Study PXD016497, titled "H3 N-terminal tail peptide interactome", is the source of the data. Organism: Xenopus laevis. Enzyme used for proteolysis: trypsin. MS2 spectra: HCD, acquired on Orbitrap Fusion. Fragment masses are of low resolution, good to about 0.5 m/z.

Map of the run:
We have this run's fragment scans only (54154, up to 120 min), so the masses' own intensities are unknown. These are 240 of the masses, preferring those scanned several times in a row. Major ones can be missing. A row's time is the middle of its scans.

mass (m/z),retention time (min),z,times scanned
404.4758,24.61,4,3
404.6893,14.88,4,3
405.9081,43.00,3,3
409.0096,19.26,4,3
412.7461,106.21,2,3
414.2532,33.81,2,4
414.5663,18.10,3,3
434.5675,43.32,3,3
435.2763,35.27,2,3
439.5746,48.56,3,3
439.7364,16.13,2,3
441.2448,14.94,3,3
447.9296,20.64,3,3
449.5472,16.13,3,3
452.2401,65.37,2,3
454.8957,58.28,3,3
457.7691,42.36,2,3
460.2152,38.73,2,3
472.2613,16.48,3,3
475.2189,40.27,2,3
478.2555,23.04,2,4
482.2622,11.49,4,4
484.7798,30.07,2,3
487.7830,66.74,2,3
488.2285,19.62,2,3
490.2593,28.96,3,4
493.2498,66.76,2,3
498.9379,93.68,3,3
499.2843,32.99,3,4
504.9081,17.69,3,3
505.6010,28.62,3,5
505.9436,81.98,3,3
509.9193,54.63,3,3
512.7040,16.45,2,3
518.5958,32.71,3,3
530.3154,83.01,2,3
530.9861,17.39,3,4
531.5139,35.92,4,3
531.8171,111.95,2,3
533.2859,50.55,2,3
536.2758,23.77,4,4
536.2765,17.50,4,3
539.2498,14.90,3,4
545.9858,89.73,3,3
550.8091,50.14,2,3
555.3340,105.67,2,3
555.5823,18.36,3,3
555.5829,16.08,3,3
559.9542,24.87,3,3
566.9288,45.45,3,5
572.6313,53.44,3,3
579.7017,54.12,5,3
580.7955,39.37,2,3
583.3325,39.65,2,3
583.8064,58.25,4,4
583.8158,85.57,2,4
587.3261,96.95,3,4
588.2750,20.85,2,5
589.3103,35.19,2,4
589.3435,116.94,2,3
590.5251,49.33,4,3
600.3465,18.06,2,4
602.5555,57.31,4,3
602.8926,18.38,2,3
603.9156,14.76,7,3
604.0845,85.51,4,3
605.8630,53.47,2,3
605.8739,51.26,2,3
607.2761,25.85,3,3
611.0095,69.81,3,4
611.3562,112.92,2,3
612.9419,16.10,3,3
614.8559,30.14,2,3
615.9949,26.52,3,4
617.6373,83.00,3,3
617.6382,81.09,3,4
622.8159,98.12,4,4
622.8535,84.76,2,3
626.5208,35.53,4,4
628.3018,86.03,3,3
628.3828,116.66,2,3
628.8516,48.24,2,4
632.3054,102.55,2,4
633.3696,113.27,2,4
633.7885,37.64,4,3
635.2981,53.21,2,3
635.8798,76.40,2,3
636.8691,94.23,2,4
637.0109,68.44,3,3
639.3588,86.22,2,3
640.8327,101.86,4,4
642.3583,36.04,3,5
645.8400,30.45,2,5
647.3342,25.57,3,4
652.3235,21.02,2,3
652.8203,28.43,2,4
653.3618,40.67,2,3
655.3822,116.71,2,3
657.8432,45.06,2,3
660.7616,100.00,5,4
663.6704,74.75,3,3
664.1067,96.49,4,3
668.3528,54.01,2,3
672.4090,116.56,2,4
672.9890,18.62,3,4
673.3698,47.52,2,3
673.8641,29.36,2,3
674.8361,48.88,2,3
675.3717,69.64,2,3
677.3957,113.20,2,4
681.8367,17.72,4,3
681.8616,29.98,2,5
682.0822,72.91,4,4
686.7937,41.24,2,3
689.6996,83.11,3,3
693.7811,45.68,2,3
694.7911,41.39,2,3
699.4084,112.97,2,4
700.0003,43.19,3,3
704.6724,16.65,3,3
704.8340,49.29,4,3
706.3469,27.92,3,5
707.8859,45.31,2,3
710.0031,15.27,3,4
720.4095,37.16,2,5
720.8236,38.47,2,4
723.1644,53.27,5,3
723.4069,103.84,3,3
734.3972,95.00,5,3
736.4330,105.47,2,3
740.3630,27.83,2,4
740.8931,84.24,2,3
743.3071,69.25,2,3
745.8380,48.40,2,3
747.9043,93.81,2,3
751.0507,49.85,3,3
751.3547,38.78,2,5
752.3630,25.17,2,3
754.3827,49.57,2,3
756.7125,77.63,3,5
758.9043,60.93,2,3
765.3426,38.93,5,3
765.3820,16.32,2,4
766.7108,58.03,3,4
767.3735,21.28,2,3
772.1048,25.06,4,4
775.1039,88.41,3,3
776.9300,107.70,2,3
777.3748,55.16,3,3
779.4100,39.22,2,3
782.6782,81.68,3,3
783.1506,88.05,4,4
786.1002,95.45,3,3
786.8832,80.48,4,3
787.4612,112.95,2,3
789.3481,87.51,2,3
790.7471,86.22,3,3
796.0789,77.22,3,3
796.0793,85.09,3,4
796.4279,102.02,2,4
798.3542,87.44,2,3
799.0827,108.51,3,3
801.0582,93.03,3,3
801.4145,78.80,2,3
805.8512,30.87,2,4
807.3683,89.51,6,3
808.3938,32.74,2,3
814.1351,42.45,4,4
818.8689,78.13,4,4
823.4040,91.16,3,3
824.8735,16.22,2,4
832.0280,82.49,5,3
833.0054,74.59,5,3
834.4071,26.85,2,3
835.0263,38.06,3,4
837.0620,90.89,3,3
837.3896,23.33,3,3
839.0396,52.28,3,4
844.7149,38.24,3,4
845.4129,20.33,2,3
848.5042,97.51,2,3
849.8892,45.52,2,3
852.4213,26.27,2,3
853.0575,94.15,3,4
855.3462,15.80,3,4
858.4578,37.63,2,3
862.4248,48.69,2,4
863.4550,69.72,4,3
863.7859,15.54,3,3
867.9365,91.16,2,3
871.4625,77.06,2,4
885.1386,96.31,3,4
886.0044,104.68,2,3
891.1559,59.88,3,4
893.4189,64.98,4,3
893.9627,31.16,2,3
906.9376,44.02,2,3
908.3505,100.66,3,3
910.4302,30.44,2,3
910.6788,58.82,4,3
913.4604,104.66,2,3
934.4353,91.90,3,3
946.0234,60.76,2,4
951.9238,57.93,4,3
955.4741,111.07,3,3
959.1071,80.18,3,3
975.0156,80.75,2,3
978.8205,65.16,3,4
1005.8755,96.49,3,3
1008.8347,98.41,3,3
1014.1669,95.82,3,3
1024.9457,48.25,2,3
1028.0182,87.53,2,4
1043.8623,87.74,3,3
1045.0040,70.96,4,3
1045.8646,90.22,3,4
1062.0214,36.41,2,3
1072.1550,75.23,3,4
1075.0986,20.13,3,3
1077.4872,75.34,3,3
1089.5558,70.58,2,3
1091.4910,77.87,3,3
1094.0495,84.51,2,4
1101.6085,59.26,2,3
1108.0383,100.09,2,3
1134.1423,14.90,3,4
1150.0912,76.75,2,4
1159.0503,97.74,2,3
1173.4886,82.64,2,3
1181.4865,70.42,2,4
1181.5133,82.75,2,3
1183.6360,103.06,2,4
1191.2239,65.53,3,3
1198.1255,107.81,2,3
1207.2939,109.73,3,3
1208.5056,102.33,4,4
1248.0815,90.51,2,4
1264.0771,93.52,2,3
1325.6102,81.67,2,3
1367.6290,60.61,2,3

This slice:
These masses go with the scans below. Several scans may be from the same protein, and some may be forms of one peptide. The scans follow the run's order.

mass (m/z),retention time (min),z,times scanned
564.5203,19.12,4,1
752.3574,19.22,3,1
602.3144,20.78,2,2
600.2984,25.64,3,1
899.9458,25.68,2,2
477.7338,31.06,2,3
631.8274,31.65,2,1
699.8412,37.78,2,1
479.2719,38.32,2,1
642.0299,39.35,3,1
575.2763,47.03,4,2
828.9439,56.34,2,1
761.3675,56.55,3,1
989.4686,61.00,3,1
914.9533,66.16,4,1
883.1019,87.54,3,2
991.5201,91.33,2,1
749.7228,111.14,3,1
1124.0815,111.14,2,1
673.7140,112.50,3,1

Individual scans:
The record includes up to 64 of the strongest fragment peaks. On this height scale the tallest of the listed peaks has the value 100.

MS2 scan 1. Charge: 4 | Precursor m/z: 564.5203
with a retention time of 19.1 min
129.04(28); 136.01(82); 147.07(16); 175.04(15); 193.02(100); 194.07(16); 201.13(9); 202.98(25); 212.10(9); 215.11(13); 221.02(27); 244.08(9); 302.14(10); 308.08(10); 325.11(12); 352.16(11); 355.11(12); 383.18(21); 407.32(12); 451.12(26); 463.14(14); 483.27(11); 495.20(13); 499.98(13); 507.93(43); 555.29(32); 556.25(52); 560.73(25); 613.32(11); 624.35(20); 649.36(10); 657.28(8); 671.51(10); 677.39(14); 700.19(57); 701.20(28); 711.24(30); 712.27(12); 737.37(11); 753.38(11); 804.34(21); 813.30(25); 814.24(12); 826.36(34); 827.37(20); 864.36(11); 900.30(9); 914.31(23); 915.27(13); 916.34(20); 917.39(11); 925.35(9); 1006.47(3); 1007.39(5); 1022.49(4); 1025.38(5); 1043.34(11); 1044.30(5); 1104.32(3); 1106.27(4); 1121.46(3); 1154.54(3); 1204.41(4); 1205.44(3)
ID: GYVVDHPTSQQETISEEHAK
How sure: 99%
Alternatives: none
Protein: Reticulon (Nogo, Q5JBS0)
Ion assignments: 147.07 (y1 +K), 355.11 (y3 +HA), 613.32 (y5 +EE), 700.19 (y6 +S), 813.30 (y7 +I), 407.32 (y7++), 914.31 (y8 +T), 1043.34 (y9 +E), 463.14 (y12+++ +SQQ), 221.02 (b2 +GY), 671.51 (b12++), 129.04 (y1-H2O), 1025.38 (y9-H2O), 1154.54 (y10-NH3), 202.98 (b2-H2O), 302.14 (b3-H2O), 193.02 (a2), 136.01 (imm(Y)), 701.20 (y6 isotope), 814.24 (y7 isotope), 915.27 (y8 isotope), 1044.30 (y9 isotope)

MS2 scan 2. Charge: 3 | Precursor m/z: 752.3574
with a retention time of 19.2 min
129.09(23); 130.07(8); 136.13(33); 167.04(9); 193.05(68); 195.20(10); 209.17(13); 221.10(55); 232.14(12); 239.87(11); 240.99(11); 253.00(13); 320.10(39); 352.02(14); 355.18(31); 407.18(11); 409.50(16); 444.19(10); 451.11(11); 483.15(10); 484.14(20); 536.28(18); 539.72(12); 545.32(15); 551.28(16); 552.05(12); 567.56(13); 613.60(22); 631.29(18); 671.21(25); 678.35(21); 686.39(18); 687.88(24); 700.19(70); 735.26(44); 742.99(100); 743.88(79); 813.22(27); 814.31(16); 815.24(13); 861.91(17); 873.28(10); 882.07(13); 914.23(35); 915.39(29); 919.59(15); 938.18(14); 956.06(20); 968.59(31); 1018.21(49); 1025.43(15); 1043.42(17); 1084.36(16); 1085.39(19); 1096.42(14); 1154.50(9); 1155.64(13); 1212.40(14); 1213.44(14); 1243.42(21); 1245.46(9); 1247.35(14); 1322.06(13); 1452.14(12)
The same neutral mass as scan 1, at another charge and at about the same time. The peaks in common include scan 1's b2, y3, y6, y7, y7++, y8 and y9.
ID: GYVVDHPTSQQETISEEHAK
How sure: 99%
Alternatives: none
Protein: Reticulon (Nogo, Q5JBS0)
Ion assignments: 355.18 (y3 +HAK), 484.14 (y4 +E), 700.19 (y6 +SE), 813.22 (y7 +I), 407.18 (y7++), 914.23 (y8 +T), 1043.42 (y9 +E), 861.91 (y15++), 968.59 (y17++ +VD), 1018.21 (y18++ +V), 221.10 (b2 +GY), 320.10 (b3 +V), 1084.36 (b10), 1212.40 (b11 +Q), 129.09 (y1-H2O), 1025.43 (y9-H2O), 735.26 (y13-H2O++), 193.05 (a2), 671.21 (b6 or b12++), 136.13 (imm(Y)), 814.31 (y7 isotope), 1213.44 (b11 isotope)

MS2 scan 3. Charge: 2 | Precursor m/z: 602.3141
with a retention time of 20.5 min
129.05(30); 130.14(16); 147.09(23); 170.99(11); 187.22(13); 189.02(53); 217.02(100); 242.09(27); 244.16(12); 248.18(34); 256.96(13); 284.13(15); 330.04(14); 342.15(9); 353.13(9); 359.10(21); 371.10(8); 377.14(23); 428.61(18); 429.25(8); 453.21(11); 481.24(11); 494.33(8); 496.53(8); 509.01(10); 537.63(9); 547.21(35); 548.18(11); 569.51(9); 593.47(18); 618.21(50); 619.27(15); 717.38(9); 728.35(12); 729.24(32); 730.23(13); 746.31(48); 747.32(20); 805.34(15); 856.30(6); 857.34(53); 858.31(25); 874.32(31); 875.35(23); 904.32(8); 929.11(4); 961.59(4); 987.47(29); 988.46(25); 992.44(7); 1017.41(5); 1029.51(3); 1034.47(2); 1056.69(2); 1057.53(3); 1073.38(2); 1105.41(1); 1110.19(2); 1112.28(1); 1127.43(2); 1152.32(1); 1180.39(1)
ID: SEIQQAGIETK
How sure: 99%
Alternatives: none
Protein: Opioid growth factor receptor-like protein 1 (LOC108702031, A0A1L8ET41)
Ion assignments: 147.09 (y1 +K), 248.18 (y2 +T), 377.14 (y3 +E), 547.21 (y5 +GI), 618.21 (y6 +A), 746.31 (y7 +Q), 874.32 (y8 +Q), 987.47 (y9 +I), 494.33 (y9++), 217.02 (b2 +SE), 330.04 (b3 +I), 1057.53 (b10), 129.05 (y1-H2O), 359.10 (y3-H2O), 728.35 (y7-H2O), 856.30 (y8-H2O), 857.34 (y8-NH3), 428.61 (y8-H2O++), 189.02 (a2), 1029.51 (a10), 593.47 (precursor-H2O++), 548.18 (y5 isotope), 619.27 (y6 isotope), 747.32 (y7 isotope), 858.31 (y8-NH3 isotope)

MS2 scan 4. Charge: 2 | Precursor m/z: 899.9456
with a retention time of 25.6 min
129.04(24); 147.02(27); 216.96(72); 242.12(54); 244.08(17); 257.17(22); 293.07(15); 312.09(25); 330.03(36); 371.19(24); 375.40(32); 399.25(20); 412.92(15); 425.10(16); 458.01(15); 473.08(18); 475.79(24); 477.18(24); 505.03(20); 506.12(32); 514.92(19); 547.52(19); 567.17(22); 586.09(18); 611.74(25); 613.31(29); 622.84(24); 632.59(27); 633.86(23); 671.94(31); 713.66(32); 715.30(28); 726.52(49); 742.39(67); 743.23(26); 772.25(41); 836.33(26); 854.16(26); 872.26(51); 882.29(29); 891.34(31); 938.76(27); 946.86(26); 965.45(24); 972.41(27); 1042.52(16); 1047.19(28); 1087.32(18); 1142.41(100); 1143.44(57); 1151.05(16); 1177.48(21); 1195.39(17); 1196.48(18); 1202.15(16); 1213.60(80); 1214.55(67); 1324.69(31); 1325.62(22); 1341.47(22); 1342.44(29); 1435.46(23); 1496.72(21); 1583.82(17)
ID: SEIQQAGIETEHTVEK
How sure: 99%
Alternatives: none
Protein: Opioid growth factor receptor-like protein 1 (LOC108702031, A0A1L8ET41)
Ion assignments: 147.02 (y1 +K), 375.40 (y3 +VE), 613.31 (y5 +HT), 742.39 (y6 +E), 972.41 (y8 +ET), 1142.41 (y10 +GI), 1213.60 (y11 +A), 1341.47 (y12 +Q), 216.96 (b2 +SE), 330.03 (b3 +I), 458.01 (b4 +Q), 586.09 (b5 +Q), 129.04 (y1-H2O), 1196.48 (y11-NH3), 312.09 (b3-H2O), 891.34 (precursor-H2O++), 743.23 (y6 isotope), 1143.44 (y10 isotope), 1214.55 (y11 isotope)

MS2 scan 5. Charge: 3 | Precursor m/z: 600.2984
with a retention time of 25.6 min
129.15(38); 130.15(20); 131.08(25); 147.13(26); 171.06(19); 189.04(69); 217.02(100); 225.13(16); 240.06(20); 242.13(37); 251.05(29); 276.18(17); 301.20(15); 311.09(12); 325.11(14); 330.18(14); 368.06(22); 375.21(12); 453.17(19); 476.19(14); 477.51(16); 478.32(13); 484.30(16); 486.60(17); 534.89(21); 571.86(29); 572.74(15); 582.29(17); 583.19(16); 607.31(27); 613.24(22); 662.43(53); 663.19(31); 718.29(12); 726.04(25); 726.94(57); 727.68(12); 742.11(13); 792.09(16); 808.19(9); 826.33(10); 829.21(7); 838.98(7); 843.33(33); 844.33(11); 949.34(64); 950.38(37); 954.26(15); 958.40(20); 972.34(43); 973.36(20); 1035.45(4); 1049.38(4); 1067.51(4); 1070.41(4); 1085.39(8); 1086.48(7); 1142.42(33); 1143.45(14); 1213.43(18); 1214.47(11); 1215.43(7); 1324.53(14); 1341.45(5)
Same neutral mass as scan 4, in a different charge state and at about the same time. The peaks in common include scan 4's b3, y1, y3, y5, y8, y10, y11 and y12.
ID: SEIQQAGIETEHTVEK
How sure: 99%
Alternatives: none
Protein: Opioid growth factor receptor-like protein 1 (LOC108702031, A0A1L8ET41)
Ion assignments: 147.13 (y1 +K), 276.18 (y2 +E), 375.21 (y3 +V), 476.19 (y4 +T), 613.24 (y5 +H), 843.33 (y7 +TE), 972.34 (y8 +E), 486.60 (y8++), 325.11 (y8+++), 1085.39 (y9 +I), 1142.42 (y10 +G), 571.86 (y10++), 1213.43 (y11 +A), 607.31 (y11++), 1341.45 (y12 +Q), 792.09 (y14++ +IQ), 217.02 (b2 +SE), 330.18 (b3 +I), 662.43 (b12++), 826.33 (y7-NH3), 1067.51 (y9-H2O), 1324.53 (y12-NH3), 189.04 (a2), 844.33 (y7 isotope), 973.36 (y8 isotope), 1086.48 (y9 isotope), 1143.45 (y10 isotope), 1214.47 (y11 isotope)

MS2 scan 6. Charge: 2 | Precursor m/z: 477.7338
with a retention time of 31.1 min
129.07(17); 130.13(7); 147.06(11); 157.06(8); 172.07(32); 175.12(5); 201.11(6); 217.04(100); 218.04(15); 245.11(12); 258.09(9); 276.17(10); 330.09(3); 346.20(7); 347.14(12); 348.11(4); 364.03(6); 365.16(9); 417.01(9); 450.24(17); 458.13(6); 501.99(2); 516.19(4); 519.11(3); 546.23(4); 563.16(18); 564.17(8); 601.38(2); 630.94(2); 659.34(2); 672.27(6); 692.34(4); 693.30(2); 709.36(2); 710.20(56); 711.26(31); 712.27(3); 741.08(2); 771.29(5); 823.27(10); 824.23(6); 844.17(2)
ID: MIFSEAEK
How sure: 99%
Alternatives: none
Protein: MGC82602 protein (MGC82602, Q6GPU5)
Ion assignments: 147.06 (y1 +K), 276.17 (y2 +E), 347.14 (y3 +A), 563.16 (y5 +SE), 710.20 (y6 +F), 823.27 (y7 +I), 245.11 (b2 +MI), 129.07 (y1-H2O), 258.09 (y2-H2O), 330.09 (y3-NH3), 458.13 (y4-H2O), 546.23 (y5-NH3), 692.34 (y6-H2O), 217.04 (a2), 364.03 (a3), 564.17 (y5 isotope), 711.26 (y6 isotope), 824.23 (y7 isotope)

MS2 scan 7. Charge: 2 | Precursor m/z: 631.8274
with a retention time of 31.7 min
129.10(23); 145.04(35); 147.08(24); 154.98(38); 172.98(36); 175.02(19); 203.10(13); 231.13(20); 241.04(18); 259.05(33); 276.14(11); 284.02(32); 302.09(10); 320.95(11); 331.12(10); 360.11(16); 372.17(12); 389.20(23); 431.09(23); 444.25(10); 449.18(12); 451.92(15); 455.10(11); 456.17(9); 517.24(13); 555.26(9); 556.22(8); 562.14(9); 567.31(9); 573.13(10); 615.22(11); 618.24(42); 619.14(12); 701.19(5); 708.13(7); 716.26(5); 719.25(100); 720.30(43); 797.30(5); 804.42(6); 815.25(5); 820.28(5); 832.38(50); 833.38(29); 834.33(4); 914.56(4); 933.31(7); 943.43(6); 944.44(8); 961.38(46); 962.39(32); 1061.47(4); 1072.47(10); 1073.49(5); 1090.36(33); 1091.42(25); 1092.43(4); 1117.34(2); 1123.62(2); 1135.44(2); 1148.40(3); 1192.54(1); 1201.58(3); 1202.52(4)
ID: ATEEITTQLEK
How sure: 99%
Alternatives: none
Protein: Methionine aminopeptidase (LOC443662, Q6GNF9)
Ion assignments: 147.08 (y1 +K), 276.14 (y2 +E), 389.20 (y3 +L), 517.24 (y4 +Q), 618.24 (y5 +T), 719.25 (y6 +T), 360.11 (y6++), 832.38 (y7 +I), 961.38 (y8 +E), 1090.36 (y9 +E), 172.98 (b2 +AT), 302.09 (b3 +E), 431.09 (b4 +E), 129.10 (y1-H2O), 259.05 (y2-NH3), 372.17 (y3-NH3), 701.19 (y6-H2O), 943.43 (y8-H2O), 944.44 (y8-NH3), 1072.47 (y9-H2O), 154.98 (b2-H2O), 284.02 (b3-H2O), 145.04 (a2), 619.14 (y5 isotope), 720.30 (y6 isotope), 833.38 (y7 isotope), 962.39 (y8 isotope), 1091.42 (y9 isotope)

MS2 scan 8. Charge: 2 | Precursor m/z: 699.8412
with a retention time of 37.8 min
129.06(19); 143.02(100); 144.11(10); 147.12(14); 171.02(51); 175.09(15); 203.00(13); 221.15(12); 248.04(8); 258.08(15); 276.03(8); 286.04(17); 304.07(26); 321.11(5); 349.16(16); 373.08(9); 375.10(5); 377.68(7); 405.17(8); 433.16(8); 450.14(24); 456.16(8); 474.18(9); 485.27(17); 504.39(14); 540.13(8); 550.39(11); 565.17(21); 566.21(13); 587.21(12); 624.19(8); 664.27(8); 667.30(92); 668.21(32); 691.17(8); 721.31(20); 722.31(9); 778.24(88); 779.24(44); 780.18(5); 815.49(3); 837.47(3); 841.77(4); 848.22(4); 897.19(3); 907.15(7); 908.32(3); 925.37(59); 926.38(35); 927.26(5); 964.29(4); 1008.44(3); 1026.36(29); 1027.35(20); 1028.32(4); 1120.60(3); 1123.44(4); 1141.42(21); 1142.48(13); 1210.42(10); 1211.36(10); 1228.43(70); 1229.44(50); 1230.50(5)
ID: AVSDTFGGVDTTTK
How sure: 99%
Alternatives: none
Protein: Reticulon (Nogo, Q5JBS0)
Ion assignments: 147.12 (y1 +K), 248.04 (y2 +T), 349.16 (y3 +T), 450.14 (y4 +T), 565.17 (y5 +D), 664.27 (y6 +V), 721.31 (y7 +G), 778.24 (y8 +G), 925.37 (y9 +F), 1026.36 (y10 +T), 1141.42 (y11 +D), 1228.43 (y12 +S), 171.02 (b2 +AV), 258.08 (b3 +S), 373.08 (b4 +D), 474.18 (b5 +T), 129.06 (y1-H2O), 433.16 (y4-NH3), 1008.44 (y10-H2O), 1210.42 (y12-H2O), 456.16 (b5-H2O), 143.02 (a2), 722.31 (y7 isotope), 779.24 (y8 isotope), 926.38 (y9 isotope), 1027.35 (y10 isotope), 1142.48 (y11 isotope), 1229.44 (y12 isotope)

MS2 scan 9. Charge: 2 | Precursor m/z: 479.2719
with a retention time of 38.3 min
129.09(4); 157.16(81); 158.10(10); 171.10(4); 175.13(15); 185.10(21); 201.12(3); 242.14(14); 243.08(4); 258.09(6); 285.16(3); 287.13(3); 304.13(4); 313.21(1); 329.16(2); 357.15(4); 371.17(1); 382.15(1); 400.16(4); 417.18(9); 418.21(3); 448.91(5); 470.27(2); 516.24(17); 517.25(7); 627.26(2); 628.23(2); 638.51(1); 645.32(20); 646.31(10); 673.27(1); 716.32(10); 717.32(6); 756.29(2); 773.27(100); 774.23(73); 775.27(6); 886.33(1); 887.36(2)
ID: ALGAEVLER
How sure: 99%
Alternatives: none
Protein: MGC82602 protein (MGC82602, Q6GPU5)
Ion assignments: 175.13 (y1 +R), 304.13 (y2 +E), 417.18 (y3 +L), 516.24 (y4 +V), 645.32 (y5 +E), 716.32 (y6 +A), 773.27 (y7 +G), 185.10 (b2 +AL), 242.14 (b3 +G), 313.21 (b4 +A), 287.13 (y2-NH3), 400.16 (y3-NH3), 627.26 (y5-H2O), 756.29 (y7-NH3), 157.16 (a2), 285.16 (a4), 470.27 (precursor-H2O++), 418.21 (y3 isotope), 517.25 (y4 isotope), 646.31 (y5 isotope)

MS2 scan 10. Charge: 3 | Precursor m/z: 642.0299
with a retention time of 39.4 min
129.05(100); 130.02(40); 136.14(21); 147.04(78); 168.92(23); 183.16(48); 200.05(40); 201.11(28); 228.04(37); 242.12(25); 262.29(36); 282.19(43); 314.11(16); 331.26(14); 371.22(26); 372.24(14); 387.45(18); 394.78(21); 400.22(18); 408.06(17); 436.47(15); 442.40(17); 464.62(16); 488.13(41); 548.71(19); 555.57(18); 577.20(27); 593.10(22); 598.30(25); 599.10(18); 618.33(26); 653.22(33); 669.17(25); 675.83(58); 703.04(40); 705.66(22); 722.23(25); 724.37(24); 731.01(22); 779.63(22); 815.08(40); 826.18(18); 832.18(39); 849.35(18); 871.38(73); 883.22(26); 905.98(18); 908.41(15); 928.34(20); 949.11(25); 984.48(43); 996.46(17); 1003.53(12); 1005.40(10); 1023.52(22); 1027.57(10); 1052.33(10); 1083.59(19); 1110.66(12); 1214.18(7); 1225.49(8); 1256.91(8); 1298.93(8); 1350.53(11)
ID: LGDIQKEVLIAKQPEDK
How sure: 99%
Alternatives: none
Protein: Reticulon (Nogo, Q5JBS0)
Ion assignments: 147.04 (y1 +K), 262.29 (y2 +D), 488.13 (y4 +PE), 815.08 (y7 +AKQ), 408.06 (y7++), 928.34 (y8 +I), 464.62 (y8++), 905.98 (y16++), 883.22 (b8), 442.40 (b8++), 996.46 (b9 +L), 555.57 (b10++ +I), 832.18 (b15++), 129.05 (y1-H2O), 371.22 (a4), 598.30 (y5-H2O or y16-H2O+++)

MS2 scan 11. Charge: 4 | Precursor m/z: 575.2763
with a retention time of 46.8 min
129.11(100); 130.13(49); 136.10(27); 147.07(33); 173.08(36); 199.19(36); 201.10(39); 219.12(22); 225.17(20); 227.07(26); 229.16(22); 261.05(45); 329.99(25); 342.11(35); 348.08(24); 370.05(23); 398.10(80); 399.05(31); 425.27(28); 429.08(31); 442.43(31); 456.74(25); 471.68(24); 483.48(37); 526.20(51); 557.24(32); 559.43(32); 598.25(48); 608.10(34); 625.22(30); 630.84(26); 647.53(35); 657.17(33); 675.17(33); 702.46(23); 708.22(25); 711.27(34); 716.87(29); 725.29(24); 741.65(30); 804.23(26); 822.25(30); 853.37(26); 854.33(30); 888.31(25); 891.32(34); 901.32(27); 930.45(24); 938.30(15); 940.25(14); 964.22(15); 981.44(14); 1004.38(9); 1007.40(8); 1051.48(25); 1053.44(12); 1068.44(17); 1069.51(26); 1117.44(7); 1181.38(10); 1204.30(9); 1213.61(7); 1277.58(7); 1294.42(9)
ID: ISFGHIDM[Oxidation]SPESQDLQVHGGK
How sure: 99%
Alternatives: none
Protein: MGC82602 protein (MGC82602, Q6GPU5)
Ion assignments: 147.07 (y1 +K), 261.05 (y3 +GG), 398.10 (y4 +H), 625.22 (y6 +QV), 853.37 (y8 +DL), 981.44 (y9 +Q), 1068.44 (y10 +S), 1294.42 (y12 +PE), 647.53 (y12++), 822.25 (y15++ +DM[Oxidation]S), 201.10 (b2 +IS), 348.08 (b3 +F), 1004.38 (b9), 901.32 (b16++), 129.11 (y1-H2O), 1051.48 (y10-NH3), 1277.58 (y12-NH3), 173.08 (a2)

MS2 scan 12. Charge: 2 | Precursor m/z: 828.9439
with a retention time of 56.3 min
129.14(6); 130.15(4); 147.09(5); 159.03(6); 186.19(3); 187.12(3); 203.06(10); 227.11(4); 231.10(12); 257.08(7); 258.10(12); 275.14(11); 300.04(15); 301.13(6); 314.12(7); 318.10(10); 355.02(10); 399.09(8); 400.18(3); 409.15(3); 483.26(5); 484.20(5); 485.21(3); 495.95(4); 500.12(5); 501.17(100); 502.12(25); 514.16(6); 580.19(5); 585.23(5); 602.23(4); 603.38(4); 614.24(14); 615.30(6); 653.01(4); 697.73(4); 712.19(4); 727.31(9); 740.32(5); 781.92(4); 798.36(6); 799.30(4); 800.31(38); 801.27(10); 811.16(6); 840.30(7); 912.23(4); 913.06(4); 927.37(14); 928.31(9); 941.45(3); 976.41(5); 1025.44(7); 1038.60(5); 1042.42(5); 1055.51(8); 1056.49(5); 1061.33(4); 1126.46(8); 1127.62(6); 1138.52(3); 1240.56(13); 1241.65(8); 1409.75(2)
ID: TESVNAQSIIIPEQK
How sure: 99%
Alternatives: none
Protein: Reticulon (Nogo, Q5JBS0)
Ion assignments: 147.09 (y1 +K), 275.14 (y2 +Q), 501.17 (y4 +PE), 614.24 (y5 +I), 727.31 (y6 +I), 840.30 (y7 +I), 927.37 (y8 +S), 1055.51 (y9 +Q), 1126.46 (y10 +A), 1240.56 (y11 +N), 231.10 (b2 +TE), 318.10 (b3 +S), 602.23 (b6 +VNA), 257.08 (y2-H2O), 258.10 (y2-NH3), 483.26 (y4-H2O), 484.20 (y4-NH3), 1038.60 (y9-NH3), 1409.75 (y13-NH3), 300.04 (b3-H2O), 399.09 (b4-H2O), 514.16 (b5-NH3), 585.23 (b6-NH3), 712.19 (b7-H2O), 800.31 (b8-NH3), 912.23 (b9-H2O), 1025.44 (b10-H2O), 1138.52 (b11-H2O), 203.06 (a2), 502.12 (y4 isotope), 615.30 (y5 isotope), 801.27 (b8-NH3 isotope), 928.31 (y8 isotope), 1056.49 (y9 isotope), 1127.62 (y10 isotope), 1241.65 (y11 isotope)

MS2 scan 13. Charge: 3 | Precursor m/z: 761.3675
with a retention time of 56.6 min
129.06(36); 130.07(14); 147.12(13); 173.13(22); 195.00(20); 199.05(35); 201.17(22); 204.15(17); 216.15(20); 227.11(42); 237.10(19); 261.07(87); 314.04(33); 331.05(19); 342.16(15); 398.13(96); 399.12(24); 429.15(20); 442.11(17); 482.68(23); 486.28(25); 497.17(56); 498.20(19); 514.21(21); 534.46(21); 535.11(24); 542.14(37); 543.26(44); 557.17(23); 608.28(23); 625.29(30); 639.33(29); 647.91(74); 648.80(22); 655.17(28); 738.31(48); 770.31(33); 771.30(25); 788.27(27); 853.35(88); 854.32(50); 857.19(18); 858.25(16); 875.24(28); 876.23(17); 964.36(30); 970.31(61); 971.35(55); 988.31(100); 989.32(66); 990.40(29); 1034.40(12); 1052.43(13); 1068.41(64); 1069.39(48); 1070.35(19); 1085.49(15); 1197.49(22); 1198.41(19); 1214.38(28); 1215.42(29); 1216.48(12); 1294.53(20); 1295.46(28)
Against scan 11, this peptide measures about 16.00 Da lighter. Recurring here: scan 11's b2, y1, y3, y4, y6, y8, y12 and y12++. Moved by the same mass: that scan's b9 to 988.31.
ID: ISFGHIDMSPESQDLQVHGGK
How sure: 99%
Alternatives: none
Protein: MGC82602 protein (MGC82602, Q6GPU5)
Ion assignments: 147.12 (y1 +K), 204.15 (y2 +G), 261.07 (y3 +G), 398.13 (y4 +H), 497.17 (y5 +V), 625.29 (y6 +Q), 738.31 (y7 +L), 853.35 (y8 +D), 1197.49 (y11 +ESQ), 1294.53 (y12 +P), 647.91 (y12++), 201.17 (b2 +IS), 542.14 (b5 +FGH), 655.17 (b6 +I), 770.31 (b7 +D), 988.31 (b9 +MS), 1214.38 (b11 +PE), 129.06 (y1-H2O), 964.36 (y9-NH3), 970.31 (b9-H2O), 173.13 (a2), 514.21 (a5), 543.26 (b10++ or y15+++), 608.28 (b11++ or y6-NH3), 1068.41 (y10 or b20++), 1085.49 (b10 or y20++), 399.12 (y4 isotope), 498.20 (y5 isotope), 854.32 (y8 isotope), 989.32 (b9 isotope), 1198.41 (y11 isotope)

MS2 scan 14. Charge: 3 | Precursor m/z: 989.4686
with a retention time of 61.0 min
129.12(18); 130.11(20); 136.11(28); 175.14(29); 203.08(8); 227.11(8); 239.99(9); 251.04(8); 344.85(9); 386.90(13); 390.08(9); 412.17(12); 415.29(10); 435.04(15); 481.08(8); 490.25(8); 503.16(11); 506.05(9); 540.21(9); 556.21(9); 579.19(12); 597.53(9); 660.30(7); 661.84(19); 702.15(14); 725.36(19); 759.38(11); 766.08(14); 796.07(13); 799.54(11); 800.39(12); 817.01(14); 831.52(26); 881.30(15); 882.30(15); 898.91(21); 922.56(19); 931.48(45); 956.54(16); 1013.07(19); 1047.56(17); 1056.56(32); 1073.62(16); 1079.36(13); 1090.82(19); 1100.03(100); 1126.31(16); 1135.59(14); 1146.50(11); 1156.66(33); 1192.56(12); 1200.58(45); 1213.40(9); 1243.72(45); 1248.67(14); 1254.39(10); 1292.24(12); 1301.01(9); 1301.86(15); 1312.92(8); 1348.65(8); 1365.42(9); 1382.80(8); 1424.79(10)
ID: TTYDSSLSSYTVPLEKDNTEEFRQR
How sure: 99%
Alternatives: none
Protein: Ataxin-2-like protein isoform X1 (atxn2l.S, A0A8J1M285)
Ion assignments: 175.14 (y1 +R), 1079.36 (y8), 661.84 (y10++ +KD), 831.52 (y13++ +PLE), 881.30 (y14++ +V), 931.48 (y15++ +T), 1013.07 (y16++ +Y), 1056.56 (y17++ +S), 1100.03 (y18++ +S), 1156.66 (y19++ +L), 1200.58 (y20++ +S), 1243.72 (y21++ +S), 1301.01 (y22++ +D), 1382.80 (y23++ +Y), 203.08 (b2 +TT), 481.08 (b4 +YD), 702.15 (b13++), 1292.24 (y22-H2O++), 540.21 (a5 or y8++), 136.11 (imm(Y))

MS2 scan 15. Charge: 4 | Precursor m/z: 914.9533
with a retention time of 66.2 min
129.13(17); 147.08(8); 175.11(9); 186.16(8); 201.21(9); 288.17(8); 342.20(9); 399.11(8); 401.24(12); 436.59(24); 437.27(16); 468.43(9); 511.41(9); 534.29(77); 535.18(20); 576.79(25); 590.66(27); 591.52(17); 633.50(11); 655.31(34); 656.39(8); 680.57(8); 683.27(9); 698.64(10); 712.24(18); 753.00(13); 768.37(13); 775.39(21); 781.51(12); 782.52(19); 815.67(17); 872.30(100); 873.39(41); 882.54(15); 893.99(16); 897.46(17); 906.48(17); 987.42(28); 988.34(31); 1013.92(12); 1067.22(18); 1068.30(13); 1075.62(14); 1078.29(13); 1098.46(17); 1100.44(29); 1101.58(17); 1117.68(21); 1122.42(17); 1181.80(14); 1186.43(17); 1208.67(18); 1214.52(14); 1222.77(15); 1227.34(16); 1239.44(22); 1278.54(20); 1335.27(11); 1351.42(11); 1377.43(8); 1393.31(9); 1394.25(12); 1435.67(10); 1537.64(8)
ID: no confident match

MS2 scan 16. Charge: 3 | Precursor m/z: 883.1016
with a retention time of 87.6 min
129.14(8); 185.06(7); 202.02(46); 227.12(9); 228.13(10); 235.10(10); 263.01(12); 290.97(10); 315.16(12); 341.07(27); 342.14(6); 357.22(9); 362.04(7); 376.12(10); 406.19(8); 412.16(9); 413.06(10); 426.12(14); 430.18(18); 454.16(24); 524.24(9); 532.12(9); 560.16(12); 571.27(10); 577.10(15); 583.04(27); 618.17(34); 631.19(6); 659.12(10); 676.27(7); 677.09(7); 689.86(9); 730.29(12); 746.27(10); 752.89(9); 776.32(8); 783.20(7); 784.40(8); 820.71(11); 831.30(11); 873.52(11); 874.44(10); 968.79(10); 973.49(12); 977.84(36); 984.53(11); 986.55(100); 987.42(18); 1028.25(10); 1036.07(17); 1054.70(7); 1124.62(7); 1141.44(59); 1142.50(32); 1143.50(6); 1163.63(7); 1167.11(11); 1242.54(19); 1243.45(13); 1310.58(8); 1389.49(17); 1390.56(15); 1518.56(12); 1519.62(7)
ID: SNLDFVPENIEFTPAVQKPDDSGK
How sure: 99%
Alternatives: none
Protein: Reticulon (Nogo, Q5JBS0)
Ion assignments: 290.97 (y3 +SGK), 406.19 (y4 +D), 618.17 (y6 +PD), 746.27 (y7 +K), 973.49 (y9 +VQ), 1141.44 (y11 +PA), 571.27 (y11++), 1242.54 (y12 +T), 1389.49 (y13 +F), 1518.56 (y14 +E), 873.52 (y16++ +NI), 986.55 (y18++ +PE), 1036.07 (y19++ +V), 1167.11 (y21++ +DF), 202.02 (b2 +SN), 315.16 (b3 +L), 430.18 (b4 +D), 577.10 (b5 +F), 676.27 (b6 +V), 129.14 (y1-H2O), 1124.62 (y11-NH3), 185.06 (b2-NH3), 412.16 (b4-H2O), 413.06 (b4-NH3), 560.16 (b5-NH3), 659.12 (b6-NH3), 977.84 (y18-H2O++ or y18-NH3++), 1142.50 (y11 isotope), 1243.45 (y12 isotope), 1390.56 (y13 isotope), 1519.62 (y14 isotope)

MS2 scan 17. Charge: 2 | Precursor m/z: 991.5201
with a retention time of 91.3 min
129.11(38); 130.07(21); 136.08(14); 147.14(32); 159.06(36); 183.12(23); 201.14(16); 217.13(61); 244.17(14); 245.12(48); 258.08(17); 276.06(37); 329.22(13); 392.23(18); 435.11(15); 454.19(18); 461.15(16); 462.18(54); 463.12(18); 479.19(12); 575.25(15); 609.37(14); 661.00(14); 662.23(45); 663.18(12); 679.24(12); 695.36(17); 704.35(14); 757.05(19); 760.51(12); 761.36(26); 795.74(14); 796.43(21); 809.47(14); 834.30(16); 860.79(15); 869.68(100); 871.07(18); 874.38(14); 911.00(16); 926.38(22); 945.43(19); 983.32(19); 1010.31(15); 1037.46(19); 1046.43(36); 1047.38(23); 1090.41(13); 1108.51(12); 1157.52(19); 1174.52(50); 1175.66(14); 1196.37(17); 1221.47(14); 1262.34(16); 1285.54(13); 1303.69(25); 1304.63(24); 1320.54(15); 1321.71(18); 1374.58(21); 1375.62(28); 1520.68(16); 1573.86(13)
Compared with scan 6, the neutral mass is about 1027.57 Da heavier. The peaks in common include that scan's b2, y1 and y2. Shifted by that mass: scan 6's y3 to 1374.58 (y12 here).
ID: MIFSEAEKTAIVSLWEK
How sure: 99%
Alternatives: none
Protein: MGC82602 protein (MGC82602, Q6GPU5)
Ion assignments: 147.14 (y1 +K), 276.06 (y2 +E), 462.18 (y3 +W), 575.25 (y4 +L), 662.23 (y5 +S), 761.36 (y6 +V), 874.38 (y7 +I), 945.43 (y8 +A), 1046.43 (y9 +T), 1174.52 (y10 +K), 1303.69 (y11 +E), 1374.58 (y12 +A), 869.68 (y15++ +FSE), 245.12 (b2 +MI), 392.23 (b3 +F), 479.19 (b4 +S), 679.24 (b6 +EA), 1037.46 (b9 +EKT), 1108.51 (b10 +A), 1221.47 (b11 +I), 1320.54 (b12 +V), 661.00 (b12++), 704.35 (b13++ +S), 1520.68 (b14 +L), 129.11 (y1-H2O), 258.08 (y2-H2O), 461.15 (b4-H2O), 1090.41 (b10-H2O), 217.13 (a2), 159.06 (imm(W)), 463.12 (y3 isotope), 663.18 (y5 isotope), 1047.38 (y9 isotope), 1175.66 (y10 isotope), 1304.63 (y11 isotope)

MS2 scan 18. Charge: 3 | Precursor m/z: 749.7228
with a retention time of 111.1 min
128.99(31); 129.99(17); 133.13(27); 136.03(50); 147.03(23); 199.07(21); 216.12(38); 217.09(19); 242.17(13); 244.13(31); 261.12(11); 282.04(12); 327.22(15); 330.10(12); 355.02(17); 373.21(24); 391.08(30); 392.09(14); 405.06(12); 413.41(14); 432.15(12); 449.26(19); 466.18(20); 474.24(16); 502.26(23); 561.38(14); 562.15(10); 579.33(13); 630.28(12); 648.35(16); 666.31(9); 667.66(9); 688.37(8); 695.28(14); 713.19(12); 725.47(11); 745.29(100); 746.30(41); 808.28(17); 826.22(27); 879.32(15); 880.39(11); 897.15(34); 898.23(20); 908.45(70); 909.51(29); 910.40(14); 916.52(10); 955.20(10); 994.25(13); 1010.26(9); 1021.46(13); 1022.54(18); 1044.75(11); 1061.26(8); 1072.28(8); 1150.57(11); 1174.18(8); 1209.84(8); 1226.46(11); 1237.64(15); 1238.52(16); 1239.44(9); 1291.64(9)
ID: SQTDPPSIAISELYPSGIFPK
How sure: 99%
Alternatives: none
Protein: Methionine aminopeptidase (LOC443662, Q6GNF9)
Ion assignments: 147.03 (y1 +K), 244.13 (y2 +P), 391.08 (y3 +F), 561.38 (y5 +GI), 648.35 (y6 +S), 745.29 (y7 +P), 1021.46 (y9 +LY), 1150.57 (y10 +E), 1237.64 (y11 +S), 216.12 (b2 +SQ), 432.15 (b4 +TD), 713.19 (b7 +PPS), 826.22 (b8 +I), 897.15 (b9 +A), 1010.26 (b10 +I), 1226.46 (b12 +SE), 128.99 (y1-H2O), 630.28 (y6-H2O), 199.07 (b2-NH3), 695.28 (b7-H2O), 808.28 (b8-H2O), 879.32 (b9-H2O), 373.21 (y3-H2O or y7++), 908.45 (y8 or y17++), 136.03 (imm(Y)), 746.30 (y7 isotope), 880.39 (b9-H2O isotope), 898.23 (b9 isotope)

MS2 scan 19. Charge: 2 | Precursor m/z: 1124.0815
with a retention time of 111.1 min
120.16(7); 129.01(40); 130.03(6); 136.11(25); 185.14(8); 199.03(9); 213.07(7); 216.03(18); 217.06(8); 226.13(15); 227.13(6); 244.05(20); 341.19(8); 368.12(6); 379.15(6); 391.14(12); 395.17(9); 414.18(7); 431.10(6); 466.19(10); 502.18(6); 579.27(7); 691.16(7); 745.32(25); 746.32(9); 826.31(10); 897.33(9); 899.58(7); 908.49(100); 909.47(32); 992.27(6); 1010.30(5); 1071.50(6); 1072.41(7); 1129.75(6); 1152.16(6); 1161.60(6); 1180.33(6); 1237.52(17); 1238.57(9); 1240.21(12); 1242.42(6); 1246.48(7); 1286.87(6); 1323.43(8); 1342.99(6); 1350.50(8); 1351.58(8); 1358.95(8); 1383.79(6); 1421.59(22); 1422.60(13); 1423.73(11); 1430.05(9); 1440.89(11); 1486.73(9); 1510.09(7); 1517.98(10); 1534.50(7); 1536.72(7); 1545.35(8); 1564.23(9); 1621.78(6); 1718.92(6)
The same neutral mass as scan 18, in a different charge state and at about the same time. The peaks in common include scan 18's b2, b8, b9, b10, y2, y3, y7 and y11.
ID: SQTDPPSIAISELYPSGIFPK
How sure: 99%
Alternatives: none
Protein: Methionine aminopeptidase (LOC443662, Q6GNF9)
Ion assignments: 244.05 (y2 +PK), 391.14 (y3 +F), 745.32 (y7), 908.49 (y8 +Y), 1237.52 (y11 +SEL), 1350.50 (y12 +I), 1421.59 (y13 +A), 1621.78 (y15 +SI), 1718.92 (y16 +P), 216.03 (b2 +SQ), 826.31 (b8), 897.33 (b9 +A), 1010.30 (b10 +I), 129.01 (y1-H2O), 226.13 (y2-H2O), 899.58 (y17-H2O++), 1071.50 (y20-H2O++), 199.03 (b2-NH3), 414.18 (b4-H2O), 992.27 (b10-H2O), 120.16 (imm(F)), 136.11 (imm(Y)), 746.32 (y7 isotope), 909.47 (y8 isotope), 1238.57 (y11 isotope), 1351.58 (y12 isotope), 1422.60 (y13 isotope)

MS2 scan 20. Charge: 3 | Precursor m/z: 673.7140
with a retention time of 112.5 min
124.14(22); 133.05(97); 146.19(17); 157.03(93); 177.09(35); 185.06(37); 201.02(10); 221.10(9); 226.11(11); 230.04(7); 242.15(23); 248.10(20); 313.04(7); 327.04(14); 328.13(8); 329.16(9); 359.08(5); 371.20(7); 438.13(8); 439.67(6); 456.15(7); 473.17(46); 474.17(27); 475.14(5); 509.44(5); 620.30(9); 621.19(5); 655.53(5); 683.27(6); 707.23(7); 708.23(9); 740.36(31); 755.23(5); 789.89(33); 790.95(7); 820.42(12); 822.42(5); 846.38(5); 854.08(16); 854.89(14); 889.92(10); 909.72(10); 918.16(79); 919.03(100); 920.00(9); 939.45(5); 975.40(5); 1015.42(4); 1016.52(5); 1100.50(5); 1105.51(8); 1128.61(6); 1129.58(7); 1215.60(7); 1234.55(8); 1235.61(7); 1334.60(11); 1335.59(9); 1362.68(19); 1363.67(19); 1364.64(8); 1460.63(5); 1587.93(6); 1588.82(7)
Against scan 9, this peptide measures about 1061.59 Da heavier. Shared peaks include that scan's b2, b3 and b4.
ID: ALGAEVLERLFLSFPQTK
How sure: 99%
Alternatives: none
Protein: MGC82602 protein (MGC82602, Q6GPU5)
Ion assignments: 248.10 (y2 +TK), 473.17 (y4 +PQ), 620.30 (y5 +F), 707.23 (y6 +S), 820.42 (y7 +L), 683.27 (y11++), 740.36 (y12++ +L), 789.89 (y13++ +V), 854.08 (y14++ +E), 889.92 (y15++ +A), 918.16 (y16++ +G), 185.06 (b2 +AL), 242.15 (b3 +G), 313.04 (b4 +A), 939.45 (b9), 822.42 (b15++), 230.04 (y2-H2O), 359.08 (y3-NH3), 157.03 (a2)

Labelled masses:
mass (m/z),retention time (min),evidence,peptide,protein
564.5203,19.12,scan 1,GYVVDHPTSQQETISEEHAK,Nogo
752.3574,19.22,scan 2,GYVVDHPTSQQETISEEHAK,Nogo
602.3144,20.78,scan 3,SEIQQAGIETK,Opioid growth factor receptor-like protein 1 (A0A1L8ET41)
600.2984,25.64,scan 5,SEIQQAGIETEHTVEK,Opioid growth factor receptor-like protein 1 (A0A1L8ET41)
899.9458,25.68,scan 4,SEIQQAGIETEHTVEK,Opioid growth factor receptor-like protein 1 (A0A1L8ET41)
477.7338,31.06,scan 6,MIFSEAEK,MGC82602 protein (Q6GPU5)
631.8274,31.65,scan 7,ATEEITTQLEK,Methionine aminopeptidase (Q6GNF9)
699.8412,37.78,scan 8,AVSDTFGGVDTTTK,Nogo
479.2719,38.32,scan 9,ALGAEVLER,MGC82602 protein (Q6GPU5)
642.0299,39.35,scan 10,LGDIQKEVLIAKQPEDK,Nogo
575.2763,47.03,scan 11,ISFGHIDM[Oxidation]SPESQDLQVHGGK,MGC82602 protein (Q6GPU5)
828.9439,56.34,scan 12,TESVNAQSIIIPEQK,Nogo
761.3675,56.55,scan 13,ISFGHIDMSPESQDLQVHGGK,MGC82602 protein (Q6GPU5)
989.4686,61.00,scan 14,TTYDSSLSSYTVPLEKDNTEEFRQR,atxn2l.S
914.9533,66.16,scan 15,unassigned,-
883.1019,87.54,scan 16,SNLDFVPENIEFTPAVQKPDDSGK,Nogo
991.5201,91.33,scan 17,MIFSEAEKTAIVSLWEK,MGC82602 protein (Q6GPU5)
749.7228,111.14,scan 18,SQTDPPSIAISELYPSGIFPK,Methionine aminopeptidase (Q6GNF9)
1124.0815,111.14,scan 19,SQTDPPSIAISELYPSGIFPK,Methionine aminopeptidase (Q6GNF9)
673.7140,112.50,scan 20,ALGAEVLERLFLSFPQTK,MGC82602 protein (Q6GPU5)

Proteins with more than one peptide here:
- Scans 1, 2, 8, 10, 12 and 16: 5 peptides of Reticulon (Nogo, Q5JBS0). These scans cover residues 241-260, 651-665, 753-769 and 775-812 of its 1043 residues.
- Scans 3, 4 and 5: 2 peptides of Opioid growth factor receptor-like protein 1 (LOC108702031, A0A1L8ET41). These scans cover residues 393-408 and 645-655 of its 718 residues.
- Scans 6, 9, 11, 13, 17 and 20: 5 peptides of MGC82602 protein (MGC82602, Q6GPU5). These scans cover residues 1-17 and 24-62 of its 142 residues.
- Scans 7, 18 and 19: 2 peptides of Methionine aminopeptidase (LOC443662, Q6GNF9). These scans cover residues 66-76 and 113-133 of its 480 residues.